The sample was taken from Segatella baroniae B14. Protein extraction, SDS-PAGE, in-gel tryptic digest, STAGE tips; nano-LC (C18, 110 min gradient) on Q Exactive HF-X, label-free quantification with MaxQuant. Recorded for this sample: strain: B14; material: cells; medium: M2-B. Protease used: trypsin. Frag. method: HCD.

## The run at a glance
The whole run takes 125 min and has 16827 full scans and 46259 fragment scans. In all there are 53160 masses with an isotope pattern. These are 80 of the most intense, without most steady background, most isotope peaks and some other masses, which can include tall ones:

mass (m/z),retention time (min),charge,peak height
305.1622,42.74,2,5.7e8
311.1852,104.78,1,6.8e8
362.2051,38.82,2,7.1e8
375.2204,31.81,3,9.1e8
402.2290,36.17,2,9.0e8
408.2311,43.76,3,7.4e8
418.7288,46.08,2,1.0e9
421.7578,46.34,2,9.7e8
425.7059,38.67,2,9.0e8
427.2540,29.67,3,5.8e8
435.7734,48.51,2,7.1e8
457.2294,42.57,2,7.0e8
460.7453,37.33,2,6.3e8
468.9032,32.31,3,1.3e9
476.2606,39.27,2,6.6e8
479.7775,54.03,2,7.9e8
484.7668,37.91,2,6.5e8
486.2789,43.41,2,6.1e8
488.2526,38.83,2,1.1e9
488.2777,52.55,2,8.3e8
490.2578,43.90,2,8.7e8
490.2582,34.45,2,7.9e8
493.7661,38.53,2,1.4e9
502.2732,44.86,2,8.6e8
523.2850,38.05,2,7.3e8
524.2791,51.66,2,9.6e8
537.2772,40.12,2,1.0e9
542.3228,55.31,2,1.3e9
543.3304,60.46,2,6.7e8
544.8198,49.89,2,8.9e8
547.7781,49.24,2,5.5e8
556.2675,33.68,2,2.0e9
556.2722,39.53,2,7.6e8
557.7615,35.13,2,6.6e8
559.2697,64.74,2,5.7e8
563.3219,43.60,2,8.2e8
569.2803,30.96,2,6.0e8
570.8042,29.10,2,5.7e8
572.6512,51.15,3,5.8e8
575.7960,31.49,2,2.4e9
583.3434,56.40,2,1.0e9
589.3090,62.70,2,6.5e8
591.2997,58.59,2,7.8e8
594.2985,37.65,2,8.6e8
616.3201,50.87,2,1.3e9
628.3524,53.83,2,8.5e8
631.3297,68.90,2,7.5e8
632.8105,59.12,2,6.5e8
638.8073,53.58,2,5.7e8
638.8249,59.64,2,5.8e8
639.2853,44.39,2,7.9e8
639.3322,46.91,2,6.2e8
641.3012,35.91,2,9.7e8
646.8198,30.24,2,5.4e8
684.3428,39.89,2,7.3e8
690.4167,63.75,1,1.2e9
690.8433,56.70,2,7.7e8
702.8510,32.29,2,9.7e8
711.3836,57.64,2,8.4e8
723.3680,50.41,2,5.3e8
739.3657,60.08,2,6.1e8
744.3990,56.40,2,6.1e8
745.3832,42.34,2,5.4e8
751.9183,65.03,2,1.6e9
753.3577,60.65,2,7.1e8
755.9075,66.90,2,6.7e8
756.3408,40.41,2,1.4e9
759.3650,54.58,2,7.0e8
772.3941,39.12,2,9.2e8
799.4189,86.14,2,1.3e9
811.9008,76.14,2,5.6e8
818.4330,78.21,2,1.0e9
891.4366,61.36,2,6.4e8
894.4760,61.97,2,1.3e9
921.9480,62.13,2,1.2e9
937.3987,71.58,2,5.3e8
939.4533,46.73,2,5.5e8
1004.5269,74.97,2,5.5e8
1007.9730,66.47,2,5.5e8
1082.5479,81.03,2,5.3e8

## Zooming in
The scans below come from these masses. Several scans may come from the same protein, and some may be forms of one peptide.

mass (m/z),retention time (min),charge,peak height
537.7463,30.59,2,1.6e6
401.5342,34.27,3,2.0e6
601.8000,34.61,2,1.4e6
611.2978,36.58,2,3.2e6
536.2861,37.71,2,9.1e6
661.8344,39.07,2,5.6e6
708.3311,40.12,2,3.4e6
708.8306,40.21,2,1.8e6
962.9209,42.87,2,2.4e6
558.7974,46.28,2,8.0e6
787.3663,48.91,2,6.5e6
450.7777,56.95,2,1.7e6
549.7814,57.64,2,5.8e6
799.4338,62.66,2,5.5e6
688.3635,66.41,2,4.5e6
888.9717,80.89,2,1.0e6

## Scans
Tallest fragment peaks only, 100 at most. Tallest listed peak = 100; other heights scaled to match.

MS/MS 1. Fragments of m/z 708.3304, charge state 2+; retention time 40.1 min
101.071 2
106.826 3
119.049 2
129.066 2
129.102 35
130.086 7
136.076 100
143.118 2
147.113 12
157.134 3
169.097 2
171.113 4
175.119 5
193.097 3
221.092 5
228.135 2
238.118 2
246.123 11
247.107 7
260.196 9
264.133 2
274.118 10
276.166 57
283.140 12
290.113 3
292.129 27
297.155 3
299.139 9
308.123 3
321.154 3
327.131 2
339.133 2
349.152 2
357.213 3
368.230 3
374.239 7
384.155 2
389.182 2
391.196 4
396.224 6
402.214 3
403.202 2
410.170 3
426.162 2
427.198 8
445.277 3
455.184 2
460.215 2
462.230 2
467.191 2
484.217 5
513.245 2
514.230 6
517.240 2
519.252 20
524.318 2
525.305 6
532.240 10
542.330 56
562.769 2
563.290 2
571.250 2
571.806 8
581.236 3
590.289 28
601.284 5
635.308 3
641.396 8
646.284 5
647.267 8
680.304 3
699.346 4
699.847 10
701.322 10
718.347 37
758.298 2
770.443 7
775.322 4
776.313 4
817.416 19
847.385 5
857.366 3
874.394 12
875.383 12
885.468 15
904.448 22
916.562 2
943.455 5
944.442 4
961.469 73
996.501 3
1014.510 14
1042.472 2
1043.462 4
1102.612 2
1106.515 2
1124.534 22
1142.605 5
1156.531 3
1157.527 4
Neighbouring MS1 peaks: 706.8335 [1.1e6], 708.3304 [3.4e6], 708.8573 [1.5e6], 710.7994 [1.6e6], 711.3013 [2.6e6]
Matched peaks:
101.071  a2
129.066  b2
136.076  immonium Y
175.119  y1
193.097  int(GY-CO)
221.092  int(GY)
228.135  int(VQ)
264.133  a3
274.118  b3-H2O
276.166  y2
290.113  int(YGS-H2O)
292.129  b3
299.139  int(YY-CO)
308.123  int(YGS)
327.131  int(YY)
384.155  int(GYY)
391.196  y3
462.230  y4
519.252  y5
562.769  y11^2+
581.236  b6-H2O
590.289  y6
680.304  b7-H2O
701.322  y7-NH3
718.347  y7
817.416  y8
904.448  y9
943.455  y10-H2O
944.442  y10-NH3
961.469  y10
1106.515  y11-H2O
1124.534  y11
Suggested sequence: AGYYGSVQAGADTR
Posterior probability: 0.99
Protein: Putative TonB dependent receptor (PBR_1295, D8DTP4, Segatella baroniae)

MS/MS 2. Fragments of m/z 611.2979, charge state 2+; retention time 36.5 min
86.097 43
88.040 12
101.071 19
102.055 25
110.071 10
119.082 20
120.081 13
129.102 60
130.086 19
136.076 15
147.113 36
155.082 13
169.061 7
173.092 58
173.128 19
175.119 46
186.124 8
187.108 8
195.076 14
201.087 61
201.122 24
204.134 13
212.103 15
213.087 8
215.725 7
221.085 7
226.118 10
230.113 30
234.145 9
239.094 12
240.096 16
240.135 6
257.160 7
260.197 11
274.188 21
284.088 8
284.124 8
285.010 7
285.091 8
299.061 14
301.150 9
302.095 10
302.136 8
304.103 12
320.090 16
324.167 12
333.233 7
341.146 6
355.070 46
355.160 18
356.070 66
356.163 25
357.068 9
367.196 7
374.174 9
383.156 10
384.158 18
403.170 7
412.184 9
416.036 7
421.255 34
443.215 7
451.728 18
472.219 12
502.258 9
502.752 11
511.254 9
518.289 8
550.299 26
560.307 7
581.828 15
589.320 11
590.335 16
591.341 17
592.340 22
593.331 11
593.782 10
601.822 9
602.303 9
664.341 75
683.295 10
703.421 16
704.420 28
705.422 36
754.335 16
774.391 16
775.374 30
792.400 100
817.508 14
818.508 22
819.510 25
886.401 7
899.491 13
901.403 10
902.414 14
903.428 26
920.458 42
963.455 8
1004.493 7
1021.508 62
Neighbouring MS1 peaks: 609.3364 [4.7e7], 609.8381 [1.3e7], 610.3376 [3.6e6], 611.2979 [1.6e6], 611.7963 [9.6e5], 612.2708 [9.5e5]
Matched peaks:
101.071  immonium Q
102.055  immonium E
120.081  immonium F
173.092  a2
175.119  y1
201.087  b2
257.160  y2-NH3
274.188  y2
284.124  b3-H2O
302.136  b3
412.184  b4-H2O
421.255  y3
451.728  y7-H2O^2+
511.254  y8^2+
550.299  y4
664.341  y5
774.391  y6-H2O
775.374  y6-NH3
792.400  y6
903.428  y7-NH3
920.458  y7
1021.508  y8
Suggested sequence: AETQQNEFVR
Posterior probability: 0.99
Protein: FeS assembly protein SufB (sufB, D8DXH8, Segatella baroniae)

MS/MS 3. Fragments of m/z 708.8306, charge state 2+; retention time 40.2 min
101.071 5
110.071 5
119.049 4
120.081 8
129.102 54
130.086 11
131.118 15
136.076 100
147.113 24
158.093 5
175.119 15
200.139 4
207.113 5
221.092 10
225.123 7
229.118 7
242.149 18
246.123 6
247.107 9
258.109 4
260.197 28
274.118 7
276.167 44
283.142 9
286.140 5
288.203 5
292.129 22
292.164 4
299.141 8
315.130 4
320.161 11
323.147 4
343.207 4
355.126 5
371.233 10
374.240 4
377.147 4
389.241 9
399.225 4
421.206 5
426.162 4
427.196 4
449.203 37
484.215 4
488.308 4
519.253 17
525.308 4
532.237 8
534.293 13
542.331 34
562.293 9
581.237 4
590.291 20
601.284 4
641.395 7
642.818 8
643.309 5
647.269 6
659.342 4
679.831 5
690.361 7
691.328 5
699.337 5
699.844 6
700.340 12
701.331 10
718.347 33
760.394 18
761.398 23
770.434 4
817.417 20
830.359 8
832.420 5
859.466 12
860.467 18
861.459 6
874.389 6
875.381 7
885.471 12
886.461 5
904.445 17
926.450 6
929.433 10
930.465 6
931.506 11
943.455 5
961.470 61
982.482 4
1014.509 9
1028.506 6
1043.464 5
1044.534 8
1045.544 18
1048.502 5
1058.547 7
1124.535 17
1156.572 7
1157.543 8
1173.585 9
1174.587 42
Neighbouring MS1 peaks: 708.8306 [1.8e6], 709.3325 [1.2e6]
Matched peaks:
101.071  a2
136.076  immonium Y
158.093  y1-NH3
175.119  y1
274.118  b3-H2O
276.167  y2
292.129  b3
315.130  int(AGAD)
519.253  y5
581.237  b6-H2O
590.291  y6
700.340  y7-H2O
718.347  y7
817.417  y8
904.445  y9
943.455  y10-H2O
961.470  y10
1124.535  y11
Suggested sequence: AGYYGSVQAGADTR selected as M+1
Posterior probability: 0.99
Protein: Putative TonB dependent receptor (PBR_1295, D8DTP4, Segatella baroniae)

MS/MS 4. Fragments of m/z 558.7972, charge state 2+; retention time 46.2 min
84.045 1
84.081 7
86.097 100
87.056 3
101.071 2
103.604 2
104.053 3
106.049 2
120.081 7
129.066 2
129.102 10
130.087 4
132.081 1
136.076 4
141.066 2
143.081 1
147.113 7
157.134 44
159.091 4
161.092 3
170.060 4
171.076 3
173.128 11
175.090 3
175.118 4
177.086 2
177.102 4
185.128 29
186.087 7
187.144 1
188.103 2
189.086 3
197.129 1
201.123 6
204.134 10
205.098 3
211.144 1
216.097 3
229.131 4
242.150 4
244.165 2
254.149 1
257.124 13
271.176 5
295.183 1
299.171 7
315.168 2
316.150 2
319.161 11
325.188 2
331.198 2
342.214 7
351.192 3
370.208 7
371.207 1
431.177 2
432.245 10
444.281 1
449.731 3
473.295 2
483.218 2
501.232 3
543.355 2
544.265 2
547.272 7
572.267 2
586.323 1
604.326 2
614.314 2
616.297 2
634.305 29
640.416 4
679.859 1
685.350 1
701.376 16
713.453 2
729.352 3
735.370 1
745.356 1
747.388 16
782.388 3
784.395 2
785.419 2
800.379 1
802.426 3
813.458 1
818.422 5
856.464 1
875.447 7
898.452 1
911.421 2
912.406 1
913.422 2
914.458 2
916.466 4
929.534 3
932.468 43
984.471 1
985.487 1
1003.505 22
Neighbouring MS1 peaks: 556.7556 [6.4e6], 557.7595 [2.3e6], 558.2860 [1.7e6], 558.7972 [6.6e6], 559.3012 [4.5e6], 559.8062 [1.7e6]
Matched peaks:
84.081  immonium K-NH3
86.097  immonium L/I
101.071  int(AG-CO)
129.066  int(AG)
129.102  y1-H2O
130.087  y1-NH3
147.113  y1
157.134  a2
173.128  int(IS-CO)
185.128  b2
186.087  int(AGG)
201.123  int(IS)
204.134  y2
242.150  b3
257.124  int(AGGA)
271.176  a4
299.171  b4
316.150  int(ISD)
319.161  y3
342.214  a5
370.208  b5
431.177  int(SDID)
432.245  y4
547.272  y5
616.297  y6-H2O
634.305  y6
685.350  b8
747.388  y7
818.422  y8
875.447  y9
914.458  y10-H2O
932.468  y10
985.487  y11-H2O
1003.505  y11
Suggested sequence: IAGGAISDIDGK
Posterior probability: 0.99
Protein: Putative TonB dependent receptor (PBR_1295, D8DTP4, Segatella baroniae)

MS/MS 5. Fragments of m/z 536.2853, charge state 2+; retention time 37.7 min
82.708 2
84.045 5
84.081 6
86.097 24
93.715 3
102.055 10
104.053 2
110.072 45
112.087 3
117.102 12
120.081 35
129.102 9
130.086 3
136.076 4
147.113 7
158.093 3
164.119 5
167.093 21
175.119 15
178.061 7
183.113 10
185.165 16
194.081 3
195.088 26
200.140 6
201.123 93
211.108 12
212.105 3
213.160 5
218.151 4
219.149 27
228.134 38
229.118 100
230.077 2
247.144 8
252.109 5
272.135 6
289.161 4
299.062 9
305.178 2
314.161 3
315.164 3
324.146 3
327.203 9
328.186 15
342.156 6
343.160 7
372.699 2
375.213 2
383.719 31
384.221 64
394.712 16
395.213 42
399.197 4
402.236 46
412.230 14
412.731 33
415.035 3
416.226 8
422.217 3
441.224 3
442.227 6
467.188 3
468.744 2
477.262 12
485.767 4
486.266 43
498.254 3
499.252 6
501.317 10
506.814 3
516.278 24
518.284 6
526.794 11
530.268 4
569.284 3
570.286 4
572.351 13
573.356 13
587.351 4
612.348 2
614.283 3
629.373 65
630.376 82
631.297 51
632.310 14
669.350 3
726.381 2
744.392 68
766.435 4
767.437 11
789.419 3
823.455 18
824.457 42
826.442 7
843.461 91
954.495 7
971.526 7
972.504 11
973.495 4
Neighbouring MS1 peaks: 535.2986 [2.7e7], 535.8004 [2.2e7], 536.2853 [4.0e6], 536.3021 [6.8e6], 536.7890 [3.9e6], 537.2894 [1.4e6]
Matched peaks:
84.045  immonium E-H2O
84.081  immonium K-NH3
86.097  immonium L/I
102.055  immonium E
129.102  y1-H2O
130.086  y1-NH3
147.113  y1
185.165  int(VI-CO)
200.140  y2-H2O
201.123  a2
211.108  b2-H2O
212.105  int(NP)
213.160  int(VI)
218.151  y2
229.118  b2
230.077  int(DN)
305.178  y3
328.186  b3
343.160  int(IDN)
372.699  y7^2+
384.221  y4-H2O
402.236  y4
442.227  int(VIDN)
499.252  y5-NH3
516.278  y5
614.283  y6-NH3
631.297  y6
726.381  y7-H2O
744.392  y7
826.442  y8-NH3
843.461  y8
954.495  y9-H2O
972.504  y9
Suggested sequence: VEVIDNPSAK
Posterior probability: 0.99
Protein: Putative TonB dependent receptor (PBR_1295, D8DTP4, Segatella baroniae)
Likely co-fragmented peptide: VFGHGAVINR [z=2] - y1 175.119, b2 247.144, y2 289.161, b4 441.224, y4 501.317, b6 569.284, y5 572.351, y6 629.373, y7 766.435, y8 823.455

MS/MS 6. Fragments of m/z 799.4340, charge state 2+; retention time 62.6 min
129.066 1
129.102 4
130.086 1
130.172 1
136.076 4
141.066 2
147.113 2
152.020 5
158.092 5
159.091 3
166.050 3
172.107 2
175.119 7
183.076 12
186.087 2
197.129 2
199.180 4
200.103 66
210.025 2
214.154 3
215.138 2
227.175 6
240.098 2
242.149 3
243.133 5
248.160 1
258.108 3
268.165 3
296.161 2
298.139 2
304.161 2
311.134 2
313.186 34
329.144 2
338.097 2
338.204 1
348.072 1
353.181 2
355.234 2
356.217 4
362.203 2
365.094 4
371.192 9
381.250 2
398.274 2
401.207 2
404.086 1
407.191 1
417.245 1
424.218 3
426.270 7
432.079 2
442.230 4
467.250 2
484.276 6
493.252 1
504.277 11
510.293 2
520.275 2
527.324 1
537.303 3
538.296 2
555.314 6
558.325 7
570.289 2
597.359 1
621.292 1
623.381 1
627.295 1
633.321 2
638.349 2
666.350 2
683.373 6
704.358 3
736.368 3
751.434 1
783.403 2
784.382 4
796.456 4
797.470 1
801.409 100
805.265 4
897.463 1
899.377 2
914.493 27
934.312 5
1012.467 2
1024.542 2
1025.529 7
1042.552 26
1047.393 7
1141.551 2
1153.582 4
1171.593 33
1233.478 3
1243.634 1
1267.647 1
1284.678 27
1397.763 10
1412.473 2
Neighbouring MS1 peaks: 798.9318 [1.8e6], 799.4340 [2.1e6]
Matched peaks:
158.092  y1-NH3
172.107  a2
175.119  y1
183.076  b2-NH3
199.180  int(IL-CO)
200.103  b2
214.154  int(QI-CO)
215.138  int(LE-CO)
227.175  int(IL)
240.098  int(EQ-H2O)
242.149  int(QI)
243.133  int(LE)
258.108  int(EQ)
296.161  b3-NH3
298.139  int(PAE)
304.161  y2
313.186  b3
338.204  int(ILE-H2O)
353.181  int(LEQ-H2O)
355.234  int(QIL)
356.217  int(ILE)
371.192  int(LEQ)
398.274  a4
401.207  y7^2+
417.245  y3
426.270  b4
484.276  int(QILE)
504.277  y4
537.303  b5-H2O
555.314  b5
627.295  int(PAESIE)
633.321  y5
666.350  b6-NH3
683.373  b6
704.358  y6
783.403  y7-H2O
784.382  y7-NH3
796.456  b7
801.409  y7
897.463  y8-NH3
914.493  y8
1024.542  y9-H2O
1025.529  y9-NH3
1042.552  y9
1153.582  y10-H2O
1171.593  y10
1267.647  y11-NH3
1284.678  y11
1397.763  y12
Suggested sequence: AQILEQLPAESIER selected as M+1
Posterior probability: 0.99
Protein: Putative TonB dependent receptor (PBR_1295, D8DTP4, Segatella baroniae)

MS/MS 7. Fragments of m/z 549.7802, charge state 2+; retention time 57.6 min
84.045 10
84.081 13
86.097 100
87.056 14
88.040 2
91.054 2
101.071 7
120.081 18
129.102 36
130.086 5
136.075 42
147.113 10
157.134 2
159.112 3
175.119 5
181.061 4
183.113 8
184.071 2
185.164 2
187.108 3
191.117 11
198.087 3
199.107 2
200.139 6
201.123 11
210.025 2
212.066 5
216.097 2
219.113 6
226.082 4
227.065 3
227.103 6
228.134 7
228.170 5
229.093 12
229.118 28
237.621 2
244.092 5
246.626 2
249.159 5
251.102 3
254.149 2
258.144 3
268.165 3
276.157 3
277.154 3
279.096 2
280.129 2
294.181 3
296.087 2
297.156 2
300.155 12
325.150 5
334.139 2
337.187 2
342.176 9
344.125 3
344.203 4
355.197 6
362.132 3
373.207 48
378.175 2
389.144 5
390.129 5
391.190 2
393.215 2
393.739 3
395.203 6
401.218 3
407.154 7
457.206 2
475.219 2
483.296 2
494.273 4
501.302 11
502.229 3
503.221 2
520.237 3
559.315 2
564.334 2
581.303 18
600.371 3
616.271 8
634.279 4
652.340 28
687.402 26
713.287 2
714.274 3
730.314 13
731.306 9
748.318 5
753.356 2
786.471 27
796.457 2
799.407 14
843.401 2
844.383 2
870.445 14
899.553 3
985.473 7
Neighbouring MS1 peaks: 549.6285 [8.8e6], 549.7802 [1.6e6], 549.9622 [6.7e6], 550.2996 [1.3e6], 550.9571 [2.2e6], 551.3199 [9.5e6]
Matched peaks:
86.097  immonium L/I
88.040  immonium D
120.081  immonium F
136.075  immonium Y
175.119  y1
201.123  a2
229.118  b2
258.144  int(ASV)
300.155  b3
334.139  int(DAF)
378.175  y3-NH3
395.203  y3
494.273  y4
581.303  y5
652.340  y6
799.407  y7
870.445  y8
985.473  y9
Suggested sequence: LDAFASVGYR
Posterior probability: 0.99
Protein: Putative TonB dependent receptor (PBR_1295, D8DTP4, Segatella baroniae)
Likely co-fragmented peptide: QDYLNNIVSVKPEK [z=3] - y1 147.113, b2 244.092, y2 276.157, y3 373.207, b3 407.154, y4 501.302, b4 520.237, y5 600.371, b5 634.279, y6 687.402, y7 786.471, y8 899.553

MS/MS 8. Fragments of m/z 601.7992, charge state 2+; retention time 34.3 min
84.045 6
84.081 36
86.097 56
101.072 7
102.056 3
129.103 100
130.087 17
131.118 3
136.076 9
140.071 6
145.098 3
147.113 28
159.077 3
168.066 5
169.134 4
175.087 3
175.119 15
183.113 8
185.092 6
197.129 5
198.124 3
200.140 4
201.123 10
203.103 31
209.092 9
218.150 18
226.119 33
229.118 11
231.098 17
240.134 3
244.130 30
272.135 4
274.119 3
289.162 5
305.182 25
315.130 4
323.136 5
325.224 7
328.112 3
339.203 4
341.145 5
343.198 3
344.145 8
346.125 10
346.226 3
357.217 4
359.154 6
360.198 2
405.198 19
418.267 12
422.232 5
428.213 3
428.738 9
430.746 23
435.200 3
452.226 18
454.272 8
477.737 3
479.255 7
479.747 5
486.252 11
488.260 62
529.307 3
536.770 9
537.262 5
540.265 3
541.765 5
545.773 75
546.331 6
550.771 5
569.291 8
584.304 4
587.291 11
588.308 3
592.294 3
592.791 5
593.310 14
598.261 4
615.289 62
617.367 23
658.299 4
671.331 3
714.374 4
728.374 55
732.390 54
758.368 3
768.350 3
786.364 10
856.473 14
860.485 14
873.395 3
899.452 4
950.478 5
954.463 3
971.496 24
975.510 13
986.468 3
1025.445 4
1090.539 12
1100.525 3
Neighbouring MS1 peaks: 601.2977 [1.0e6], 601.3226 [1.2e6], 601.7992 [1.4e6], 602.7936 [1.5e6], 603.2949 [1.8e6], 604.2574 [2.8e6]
Matched peaks:
84.045  immonium E-H2O
84.081  immonium K-NH3
86.097  immonium L/I
102.056  immonium E
136.076  immonium Y
175.119  y1
203.103  a2
231.098  b2
272.135  y2-NH3
289.162  y2
328.112  b3-H2O
346.125  b3
428.738  y6^2+
435.200  y3-NH3
452.226  y3
477.737  y7-NH3^2+
486.252  y7^2+
541.765  y8-H2O^2+
550.771  y8^2+
569.291  b5-H2O
592.294  parent-H2O^2+
592.791  parent-H2O^2+ M+1
598.261  y4-NH3
615.289  y4
728.374  y5
856.473  y6
954.463  y7-NH3
971.496  y7
Suggested sequence: TEDKLYYNR selected as M+1
Posterior probability: 0.99
Protein: Putative TonB dependent receptor (PBR_1295, D8DTP4, Segatella baroniae)

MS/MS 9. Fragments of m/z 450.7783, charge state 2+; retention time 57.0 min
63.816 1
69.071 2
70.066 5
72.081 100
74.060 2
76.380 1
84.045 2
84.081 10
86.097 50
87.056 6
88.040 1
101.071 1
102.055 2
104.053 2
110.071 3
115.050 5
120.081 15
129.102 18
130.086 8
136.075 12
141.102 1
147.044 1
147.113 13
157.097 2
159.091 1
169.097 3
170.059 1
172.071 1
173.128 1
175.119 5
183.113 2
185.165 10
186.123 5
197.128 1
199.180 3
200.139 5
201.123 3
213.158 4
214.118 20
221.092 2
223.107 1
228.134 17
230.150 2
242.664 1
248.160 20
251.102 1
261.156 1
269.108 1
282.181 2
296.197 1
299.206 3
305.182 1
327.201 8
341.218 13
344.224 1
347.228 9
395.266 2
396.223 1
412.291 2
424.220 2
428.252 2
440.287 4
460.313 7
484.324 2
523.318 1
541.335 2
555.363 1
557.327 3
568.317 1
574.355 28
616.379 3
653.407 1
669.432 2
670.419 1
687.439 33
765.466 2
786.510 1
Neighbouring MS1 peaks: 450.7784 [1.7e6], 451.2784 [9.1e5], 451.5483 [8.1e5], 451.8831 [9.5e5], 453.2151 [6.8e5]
Matched peaks:
72.081  immonium V
74.060  immonium T
84.081  immonium K-NH3
86.097  immonium L/I
87.056  a2
115.050  b2
129.102  y1-H2O
130.086  y1-NH3
147.113  y1
157.097  int(GV)
173.128  int(VT-CO)
183.113  int(VT-H2O)
185.165  int(VL-CO)
186.123  a3
200.139  int(LN-CO)
201.123  int(VT)
213.158  int(VL)
214.118  b3
228.134  int(LN)
230.150  y2-H2O
248.160  y2
299.206  a4
327.201  b4
341.218  int(LNL)
344.224  y6^2+
347.228  y3
424.220  b5-NH3
428.252  int(NLVT)
440.287  int(VLNL)
460.313  y4
557.327  y5-NH3
574.355  y5
669.432  y6-H2O
670.419  y6-NH3
687.439  y6
786.510  y7
Suggested sequence: GGVLNLVTK
Posterior probability: 0.99
Protein: FeS assembly protein SufB (sufB, D8DXH8, Segatella baroniae)

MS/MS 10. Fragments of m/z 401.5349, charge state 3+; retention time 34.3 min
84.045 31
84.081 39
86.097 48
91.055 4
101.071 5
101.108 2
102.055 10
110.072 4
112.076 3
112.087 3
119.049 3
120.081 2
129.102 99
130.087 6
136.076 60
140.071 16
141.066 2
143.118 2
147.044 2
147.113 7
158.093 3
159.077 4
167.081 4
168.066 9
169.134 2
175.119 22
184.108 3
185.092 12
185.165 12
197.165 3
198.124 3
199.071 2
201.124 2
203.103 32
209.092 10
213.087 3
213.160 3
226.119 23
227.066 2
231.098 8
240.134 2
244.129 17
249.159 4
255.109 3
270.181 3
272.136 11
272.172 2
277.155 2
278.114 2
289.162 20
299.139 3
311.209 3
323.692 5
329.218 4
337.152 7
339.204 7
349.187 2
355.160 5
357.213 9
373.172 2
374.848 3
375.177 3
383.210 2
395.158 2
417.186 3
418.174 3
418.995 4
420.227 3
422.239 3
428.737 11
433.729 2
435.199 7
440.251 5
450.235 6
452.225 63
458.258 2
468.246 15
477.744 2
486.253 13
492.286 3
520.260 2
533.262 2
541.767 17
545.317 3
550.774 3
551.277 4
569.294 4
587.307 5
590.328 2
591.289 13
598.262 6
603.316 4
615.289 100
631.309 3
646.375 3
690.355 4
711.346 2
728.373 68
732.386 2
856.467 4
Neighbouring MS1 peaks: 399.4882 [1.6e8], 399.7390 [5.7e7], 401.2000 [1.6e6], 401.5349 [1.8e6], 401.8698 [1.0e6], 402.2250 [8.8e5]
Matched peaks:
84.045  immonium E-H2O
84.081  immonium K-NH3
86.097  immonium L/I
101.108  immonium K
102.055  immonium E
112.087  immonium R-NH3
136.076  immonium Y
158.093  y1-NH3
175.119  y1
203.103  a2
213.087  b2-H2O
231.098  b2
244.129  int(DK)
249.159  int(LY-CO)
272.136  y2-NH3
277.155  int(LY)
278.114  int(YN)
289.162  y2
355.160  int(EDK-H2O)
357.213  int(DKL)
373.172  int(EDK)
420.227  y6-NH3^2+
428.737  y6^2+
435.199  y3-NH3
452.225  y3
486.253  y7^2+
541.767  y8-H2O^2+
550.774  y8^2+
551.277  y8^2+ M+1
569.294  b5-H2O
587.307  b5
598.262  y4-NH3
615.289  y4
711.346  y5-NH3
728.373  y5
856.467  y6
Suggested sequence: TEDKLYYNR selected as M+1
Posterior probability: 0.99
Protein: Putative TonB dependent receptor (PBR_1295, D8DTP4, Segatella baroniae)

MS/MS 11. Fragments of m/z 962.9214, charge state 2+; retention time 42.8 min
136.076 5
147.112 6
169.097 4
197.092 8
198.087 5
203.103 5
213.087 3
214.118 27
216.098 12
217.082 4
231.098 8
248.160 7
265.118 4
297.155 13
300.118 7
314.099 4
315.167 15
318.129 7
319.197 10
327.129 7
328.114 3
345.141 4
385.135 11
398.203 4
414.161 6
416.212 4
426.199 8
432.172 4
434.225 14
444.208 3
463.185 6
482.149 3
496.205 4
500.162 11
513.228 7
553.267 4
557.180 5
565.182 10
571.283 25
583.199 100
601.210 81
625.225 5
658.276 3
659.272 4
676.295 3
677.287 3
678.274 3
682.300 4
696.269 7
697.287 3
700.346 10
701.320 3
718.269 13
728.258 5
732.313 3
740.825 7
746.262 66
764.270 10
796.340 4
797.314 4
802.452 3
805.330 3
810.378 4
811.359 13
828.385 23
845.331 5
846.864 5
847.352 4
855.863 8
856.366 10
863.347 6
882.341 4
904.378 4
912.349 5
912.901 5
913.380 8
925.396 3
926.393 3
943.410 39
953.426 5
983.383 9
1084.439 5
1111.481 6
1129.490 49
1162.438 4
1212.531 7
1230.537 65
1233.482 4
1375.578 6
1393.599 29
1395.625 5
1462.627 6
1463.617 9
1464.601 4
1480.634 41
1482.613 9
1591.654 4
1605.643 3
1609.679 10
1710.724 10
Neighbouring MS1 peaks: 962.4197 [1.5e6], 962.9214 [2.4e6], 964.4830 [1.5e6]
Matched peaks:
136.076  immonium Y
147.112  y1
197.092  b2-NH3
198.087  int(NT-H2O)
203.103  int(TE-CO)
213.087  int(TE-H2O)
214.118  b2
216.098  int(NT)
217.082  int(ES)
231.098  int(TE)
248.160  y2
265.118  int(YT)
297.155  b3-H2O
300.118  int(TES-H2O)
315.167  b3
318.129  int(TES)
319.197  y3
327.129  int(NTE-H2O)
345.141  int(NTE)
416.212  y4-H2O
426.199  b4-H2O
432.172  int(NTES)
434.225  y4
444.208  b4
513.228  b5-H2O
553.267  y5-H2O
571.283  y5
676.295  b6-H2O
732.313  y12-NH3^2+
740.825  y12^2+
796.340  y13-H2O^2+
810.378  y7-H2O
811.359  y7-NH3
828.385  y7
846.864  y14-H2O^2+
847.352  y14-NH3^2+
855.863  y14^2+
856.366  y14^2+ M+1
904.378  y15-NH3^2+
925.396  y8-H2O
926.393  y8-NH3
943.410  y8
1111.481  y9-H2O
1129.490  y9
1212.531  y10-H2O
1230.537  y10
1375.578  y11-H2O
1393.599  y11
1462.627  y12-H2O
1463.617  y12-NH3
1480.634  y12
1591.654  y13-H2O
1605.643  b13
1609.679  y13
1710.724  y14
Suggested sequence: VNTESYTWDQEHDATK selected as M+1
Posterior probability: 0.99
Protein: Putative TonB dependent receptor (PBR_1295, D8DTP4, Segatella baroniae)

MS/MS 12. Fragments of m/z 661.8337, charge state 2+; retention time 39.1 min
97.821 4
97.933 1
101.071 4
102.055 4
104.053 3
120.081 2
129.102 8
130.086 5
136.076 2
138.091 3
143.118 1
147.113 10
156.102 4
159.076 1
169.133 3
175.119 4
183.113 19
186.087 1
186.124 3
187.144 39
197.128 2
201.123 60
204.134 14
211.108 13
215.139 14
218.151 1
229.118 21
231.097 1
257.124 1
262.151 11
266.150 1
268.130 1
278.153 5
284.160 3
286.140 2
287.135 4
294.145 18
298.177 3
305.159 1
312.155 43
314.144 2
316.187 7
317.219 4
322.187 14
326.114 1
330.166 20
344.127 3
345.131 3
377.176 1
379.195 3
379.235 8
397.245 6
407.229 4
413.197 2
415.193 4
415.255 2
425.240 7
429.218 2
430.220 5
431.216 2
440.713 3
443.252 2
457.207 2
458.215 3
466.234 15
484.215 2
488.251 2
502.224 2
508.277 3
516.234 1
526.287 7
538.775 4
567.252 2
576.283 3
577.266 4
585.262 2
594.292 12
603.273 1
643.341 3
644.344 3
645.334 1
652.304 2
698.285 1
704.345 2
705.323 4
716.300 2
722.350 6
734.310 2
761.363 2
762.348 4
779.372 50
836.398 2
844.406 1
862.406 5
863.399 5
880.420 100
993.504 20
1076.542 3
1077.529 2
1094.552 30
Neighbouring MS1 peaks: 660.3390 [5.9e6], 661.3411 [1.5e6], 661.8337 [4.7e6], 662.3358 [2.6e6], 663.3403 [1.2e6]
Matched peaks:
101.071  immonium Q
102.055  a1
104.053  immonium M
129.102  y1-H2O
130.086  y1-NH3
147.113  y1
159.076  int(TG)
186.087  int(GQ)
187.144  int(TI-CO)
197.128  int(TI-H2O)
201.123  a2
211.108  b2-H2O
215.139  int(TI)
229.118  b2
257.124  int(QQ)
278.153  y2
287.135  int(TGQ)
298.177  int(TIT-H2O)
312.155  b3-H2O
314.144  int(GQQ)
316.187  int(TIT)
330.166  b3
415.193  int(TGQQ)
415.255  a4
425.240  b4-H2O
440.713  y8^2+
443.252  b4
466.234  y4
488.251  y9-H2O^2+
526.287  b5-H2O
538.775  y10-H2O^2+
576.283  y5-H2O
577.266  y5-NH3
594.292  y5
704.345  y6-H2O
705.323  y6-NH3
722.350  y6
761.363  y7-H2O
762.348  y7-NH3
779.372  y7
862.406  y8-H2O
863.399  y8-NH3
880.420  y8
993.504  y9
1076.542  y10-H2O
1077.529  y10-NH3
1094.552  y10
Suggested sequence: EVTITGQQSTMK
Posterior probability: 0.99
Protein: Putative TonB dependent receptor (PBR_1295, D8DTP4, Segatella baroniae)

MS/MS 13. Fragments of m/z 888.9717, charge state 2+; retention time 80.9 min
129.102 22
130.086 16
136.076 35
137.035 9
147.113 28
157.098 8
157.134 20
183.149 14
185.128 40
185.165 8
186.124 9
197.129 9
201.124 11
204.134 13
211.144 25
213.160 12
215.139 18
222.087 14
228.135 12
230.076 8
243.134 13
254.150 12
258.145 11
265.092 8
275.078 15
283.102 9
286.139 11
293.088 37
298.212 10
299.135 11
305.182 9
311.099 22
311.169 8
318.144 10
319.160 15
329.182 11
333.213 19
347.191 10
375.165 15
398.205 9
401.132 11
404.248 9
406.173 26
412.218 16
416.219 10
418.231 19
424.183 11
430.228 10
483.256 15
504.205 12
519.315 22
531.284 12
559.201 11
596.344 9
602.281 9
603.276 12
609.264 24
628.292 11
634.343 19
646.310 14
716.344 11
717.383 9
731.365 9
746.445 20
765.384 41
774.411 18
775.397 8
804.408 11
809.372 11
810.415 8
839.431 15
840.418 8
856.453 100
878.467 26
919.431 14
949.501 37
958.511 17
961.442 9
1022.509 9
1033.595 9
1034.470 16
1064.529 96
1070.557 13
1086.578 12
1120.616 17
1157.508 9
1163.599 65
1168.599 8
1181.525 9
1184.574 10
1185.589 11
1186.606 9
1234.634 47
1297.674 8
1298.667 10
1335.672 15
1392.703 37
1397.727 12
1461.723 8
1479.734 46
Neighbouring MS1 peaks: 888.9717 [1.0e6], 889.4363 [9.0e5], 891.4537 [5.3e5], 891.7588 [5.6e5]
Matched peaks:
129.102  y1-H2O
130.086  y1-NH3
147.113  y1
157.134  a2
185.128  b2
258.145  int(LSG)
286.139  int(AVD)
298.212  b3
329.182  int(ALSG)
333.213  y3
519.315  y5
596.344  b7-H2O
634.343  y6
731.365  y15-H2O^2+
765.384  y7
878.467  y8
949.501  y9
1064.529  y10
1163.599  y11
1234.634  y12
1335.672  y13
1392.703  y14
1461.723  y15-H2O
1479.734  y15
Suggested sequence: LALSGTAVDAIMDSVSVK
Posterior probability: 0.99
Protein: FeS assembly protein SufB (sufB, D8DXH8, Segatella baroniae)

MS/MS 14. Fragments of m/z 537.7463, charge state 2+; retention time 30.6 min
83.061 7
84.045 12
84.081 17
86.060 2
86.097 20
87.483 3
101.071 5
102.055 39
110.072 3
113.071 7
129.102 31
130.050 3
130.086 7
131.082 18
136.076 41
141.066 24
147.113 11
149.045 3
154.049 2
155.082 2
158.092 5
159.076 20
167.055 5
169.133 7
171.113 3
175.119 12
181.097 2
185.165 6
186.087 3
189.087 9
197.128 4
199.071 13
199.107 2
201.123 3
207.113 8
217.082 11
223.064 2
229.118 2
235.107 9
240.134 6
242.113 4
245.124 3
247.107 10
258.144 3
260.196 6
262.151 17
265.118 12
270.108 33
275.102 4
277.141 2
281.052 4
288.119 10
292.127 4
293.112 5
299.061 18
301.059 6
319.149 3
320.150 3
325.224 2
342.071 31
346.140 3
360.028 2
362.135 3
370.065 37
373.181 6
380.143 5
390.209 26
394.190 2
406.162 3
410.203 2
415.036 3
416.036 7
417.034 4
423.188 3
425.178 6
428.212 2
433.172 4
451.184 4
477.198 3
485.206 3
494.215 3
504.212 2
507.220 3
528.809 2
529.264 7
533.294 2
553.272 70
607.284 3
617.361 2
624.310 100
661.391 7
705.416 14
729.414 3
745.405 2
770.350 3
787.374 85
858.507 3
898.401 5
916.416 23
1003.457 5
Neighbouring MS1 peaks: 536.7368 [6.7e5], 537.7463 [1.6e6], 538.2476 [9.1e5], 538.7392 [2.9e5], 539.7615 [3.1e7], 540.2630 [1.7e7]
Matched peaks:
84.045  immonium E-H2O
101.071  immonium Q
102.055  immonium E
131.082  a2
136.076  immonium Y
141.066  b2-H2O
158.092  y1-NH3
159.076  b2
175.119  y1
189.087  int(SE-CO)
199.071  int(SE-H2O)
207.113  int(YA-CO)
217.082  int(SE)
235.107  int(YA)
245.124  y2-NH3
262.151  y2
265.118  int(EY-CO)
270.108  b3-H2O
275.102  int(EY-H2O)
277.141  y4^2+
288.119  b3
292.127  int(YQ)
293.112  int(EY)
362.135  int(SEY-H2O)
373.181  y3-NH3
380.143  int(SEY)
390.209  y3
394.190  y6^2+
423.188  a4
433.172  b4-H2O
451.184  b4
504.212  b5-H2O
553.272  y4
607.284  y5-NH3
624.310  y5
770.350  y6-NH3
787.374  y6
898.401  y7-H2O
916.416  y7
1003.457  y8
Suggested sequence: ASEYAYQSR
Posterior probability: 0.99
Protein: Putative TonB dependent receptor (PBR_1295, D8DTP4, Segatella baroniae)

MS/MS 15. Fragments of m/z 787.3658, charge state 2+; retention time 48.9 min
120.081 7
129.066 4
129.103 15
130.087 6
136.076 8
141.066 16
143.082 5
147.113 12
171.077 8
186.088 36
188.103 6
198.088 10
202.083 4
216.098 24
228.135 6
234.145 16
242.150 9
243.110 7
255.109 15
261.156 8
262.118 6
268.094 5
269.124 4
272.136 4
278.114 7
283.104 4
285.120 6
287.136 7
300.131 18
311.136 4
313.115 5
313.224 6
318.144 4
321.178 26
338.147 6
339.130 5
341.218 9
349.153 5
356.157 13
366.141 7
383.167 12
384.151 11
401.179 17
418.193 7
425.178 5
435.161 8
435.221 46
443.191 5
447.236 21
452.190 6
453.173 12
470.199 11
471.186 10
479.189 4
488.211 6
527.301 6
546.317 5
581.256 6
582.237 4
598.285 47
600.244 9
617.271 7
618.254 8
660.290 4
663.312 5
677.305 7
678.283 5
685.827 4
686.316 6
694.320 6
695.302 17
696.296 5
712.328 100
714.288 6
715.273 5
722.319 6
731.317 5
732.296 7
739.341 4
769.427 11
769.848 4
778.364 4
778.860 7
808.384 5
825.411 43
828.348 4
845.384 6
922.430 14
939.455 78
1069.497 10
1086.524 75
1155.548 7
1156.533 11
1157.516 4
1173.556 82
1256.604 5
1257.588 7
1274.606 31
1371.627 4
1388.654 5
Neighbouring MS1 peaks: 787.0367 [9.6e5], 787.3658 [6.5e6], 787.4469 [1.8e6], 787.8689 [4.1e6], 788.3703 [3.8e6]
Matched peaks:
120.081  immonium F
129.066  int(GA)
129.103  y1-H2O
130.087  y1-NH3
136.076  immonium Y
147.113  y1
186.088  b3
188.103  int(NT-CO)
198.088  int(NT-H2O)
202.083  int(NS)
216.098  int(NT)
228.135  int(NI)
234.145  y2
243.110  int(GAN)
262.118  int(FN)
269.124  int(ANT-H2O)
272.136  a4
278.114  int(NY)
283.104  b4-NH3
287.136  int(ANT)
300.131  b4
321.178  y3
349.153  int(SFN)
383.167  b5-H2O
384.151  b5-NH3
401.179  b5
418.193  y4-NH3
435.221  y4
470.199  b6-H2O
471.186  b6-NH3
479.189  int(NYNS)
488.211  b6
581.256  y5-NH3
598.285  y5
617.271  b7-H2O
618.254  b7-NH3
685.827  y12-H2O^2+
686.316  y12-NH3^2+
694.320  y6-H2O
695.302  y6-NH3
712.328  y6
731.317  b8-H2O
732.296  b8-NH3
778.364  parent-H2O^2+
778.860  parent-NH3^2+
808.384  y7-NH3
825.411  y7
845.384  b9-NH3
922.430  y8-NH3
939.455  y8
1069.497  y9-NH3
1086.524  y9
1155.548  y10-H2O
1156.533  y10-NH3
1173.556  y10
1256.604  y11-H2O
1257.588  y11-NH3
1274.606  y11
1371.627  y12-NH3
1388.654  y12
Suggested sequence: GGANTSFNINYNSSK
Posterior probability: 0.99
Protein: Putative TonB dependent receptor (PBR_1295, D8DTP4, Segatella baroniae)

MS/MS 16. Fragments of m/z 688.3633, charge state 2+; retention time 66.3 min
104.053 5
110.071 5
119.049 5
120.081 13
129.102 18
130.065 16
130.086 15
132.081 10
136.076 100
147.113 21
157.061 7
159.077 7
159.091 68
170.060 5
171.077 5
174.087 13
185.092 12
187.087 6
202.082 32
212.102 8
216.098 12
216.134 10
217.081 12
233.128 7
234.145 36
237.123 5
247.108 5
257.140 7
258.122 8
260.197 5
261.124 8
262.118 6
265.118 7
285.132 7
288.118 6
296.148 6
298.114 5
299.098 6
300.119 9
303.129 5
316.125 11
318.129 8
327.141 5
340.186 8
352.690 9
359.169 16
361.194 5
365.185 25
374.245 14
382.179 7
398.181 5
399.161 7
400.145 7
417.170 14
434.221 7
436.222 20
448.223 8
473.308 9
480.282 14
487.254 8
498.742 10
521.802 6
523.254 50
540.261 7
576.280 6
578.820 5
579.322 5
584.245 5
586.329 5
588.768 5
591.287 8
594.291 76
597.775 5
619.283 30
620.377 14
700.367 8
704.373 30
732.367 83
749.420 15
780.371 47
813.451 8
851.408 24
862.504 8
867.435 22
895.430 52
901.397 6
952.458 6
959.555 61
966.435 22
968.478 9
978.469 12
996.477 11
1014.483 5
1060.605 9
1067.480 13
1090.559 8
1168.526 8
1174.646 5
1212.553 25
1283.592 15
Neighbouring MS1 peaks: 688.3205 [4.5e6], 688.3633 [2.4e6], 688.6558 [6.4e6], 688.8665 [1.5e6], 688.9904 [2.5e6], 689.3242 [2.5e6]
Matched peaks:
120.081  immonium F
129.102  y1-H2O
130.086  y1-NH3
147.113  y1
174.087  a2
202.082  b2
260.197  y2
298.114  b3-H2O
299.098  b3-NH3
303.129  int(SNT)
316.125  b3
340.186  int(PLE)
399.161  b4-H2O
400.145  b4-NH3
417.170  b4
473.308  y4
480.282  y8^2+
487.254  int(PLEF)
521.802  y9-H2O^2+
578.820  y10-H2O^2+
579.322  y10-H2O^2+ M+1
620.377  y5
700.367  int(PLEFVN)
749.420  y6
862.504  y7
959.555  y8
1060.605  y9
1174.646  y10
Suggested sequence: NSNTPLEFVNIK
Posterior probability: 0.99
Protein: Putative TonB dependent receptor (PBR_1295, D8DTP4, Segatella baroniae)
Likely co-fragmented peptide: SDRPYLYTTDAWASAMSK [z=3] - y2 234.145, b3 359.169, y3 365.185, y4 436.222, y5 523.254, y6 594.291, b5 619.283, b6 732.367, y7 780.371, y8 851.408, b7 895.430, y9 966.435, b8 996.477, y10 1067.480, y11 1168.526, b10 1212.553, b11 1283.592

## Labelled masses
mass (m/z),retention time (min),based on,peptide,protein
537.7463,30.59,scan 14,ASEYAYQSR,Putative TonB dependent receptor (D8DTP4)
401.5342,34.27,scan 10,TEDKLYYNR selected as M+1,Putative TonB dependent receptor (D8DTP4)
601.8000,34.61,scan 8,TEDKLYYNR selected as M+1,Putative TonB dependent receptor (D8DTP4)
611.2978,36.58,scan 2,AETQQNEFVR,sufB
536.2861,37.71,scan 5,VEVIDNPSAK,Putative TonB dependent receptor (D8DTP4)
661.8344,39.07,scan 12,EVTITGQQSTMK,Putative TonB dependent receptor (D8DTP4)
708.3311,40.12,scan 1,AGYYGSVQAGADTR,Putative TonB dependent receptor (D8DTP4)
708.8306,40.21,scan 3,AGYYGSVQAGADTR selected as M+1,Putative TonB dependent receptor (D8DTP4)
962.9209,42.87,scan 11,VNTESYTWDQEHDATK selected as M+1,Putative TonB dependent receptor (D8DTP4)
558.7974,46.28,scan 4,IAGGAISDIDGK,Putative TonB dependent receptor (D8DTP4)
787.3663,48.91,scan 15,GGANTSFNINYNSSK,Putative TonB dependent receptor (D8DTP4)
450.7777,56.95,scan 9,GGVLNLVTK,sufB
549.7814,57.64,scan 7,LDAFASVGYR,Putative TonB dependent receptor (D8DTP4)
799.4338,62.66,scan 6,AQILEQLPAESIER selected as M+1,Putative TonB dependent receptor (D8DTP4)
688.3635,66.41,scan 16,NSNTPLEFVNIK,Putative TonB dependent receptor (D8DTP4)
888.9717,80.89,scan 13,LALSGTAVDAIMDSVSVK,sufB

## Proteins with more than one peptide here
- Scans 1, 3, 4, 5, 6, 7, 8, 10, 11, 12, 14, 15 and 16: 11 peptides of Putative TonB dependent receptor (PBR_1295, D8DTP4, Segatella baroniae). These scans cover residues 32-43, 53-64, 116-127, 191-214, 234-272, 414-422, 476-484 and 518-533 of its 835 residues.
- Scans 2, 9 and 13: 3 peptides of FeS assembly protein SufB (sufB, D8DXH8, Segatella baroniae). These scans cover residues 2-11, 120-137 and 281-289 of its 481 residues.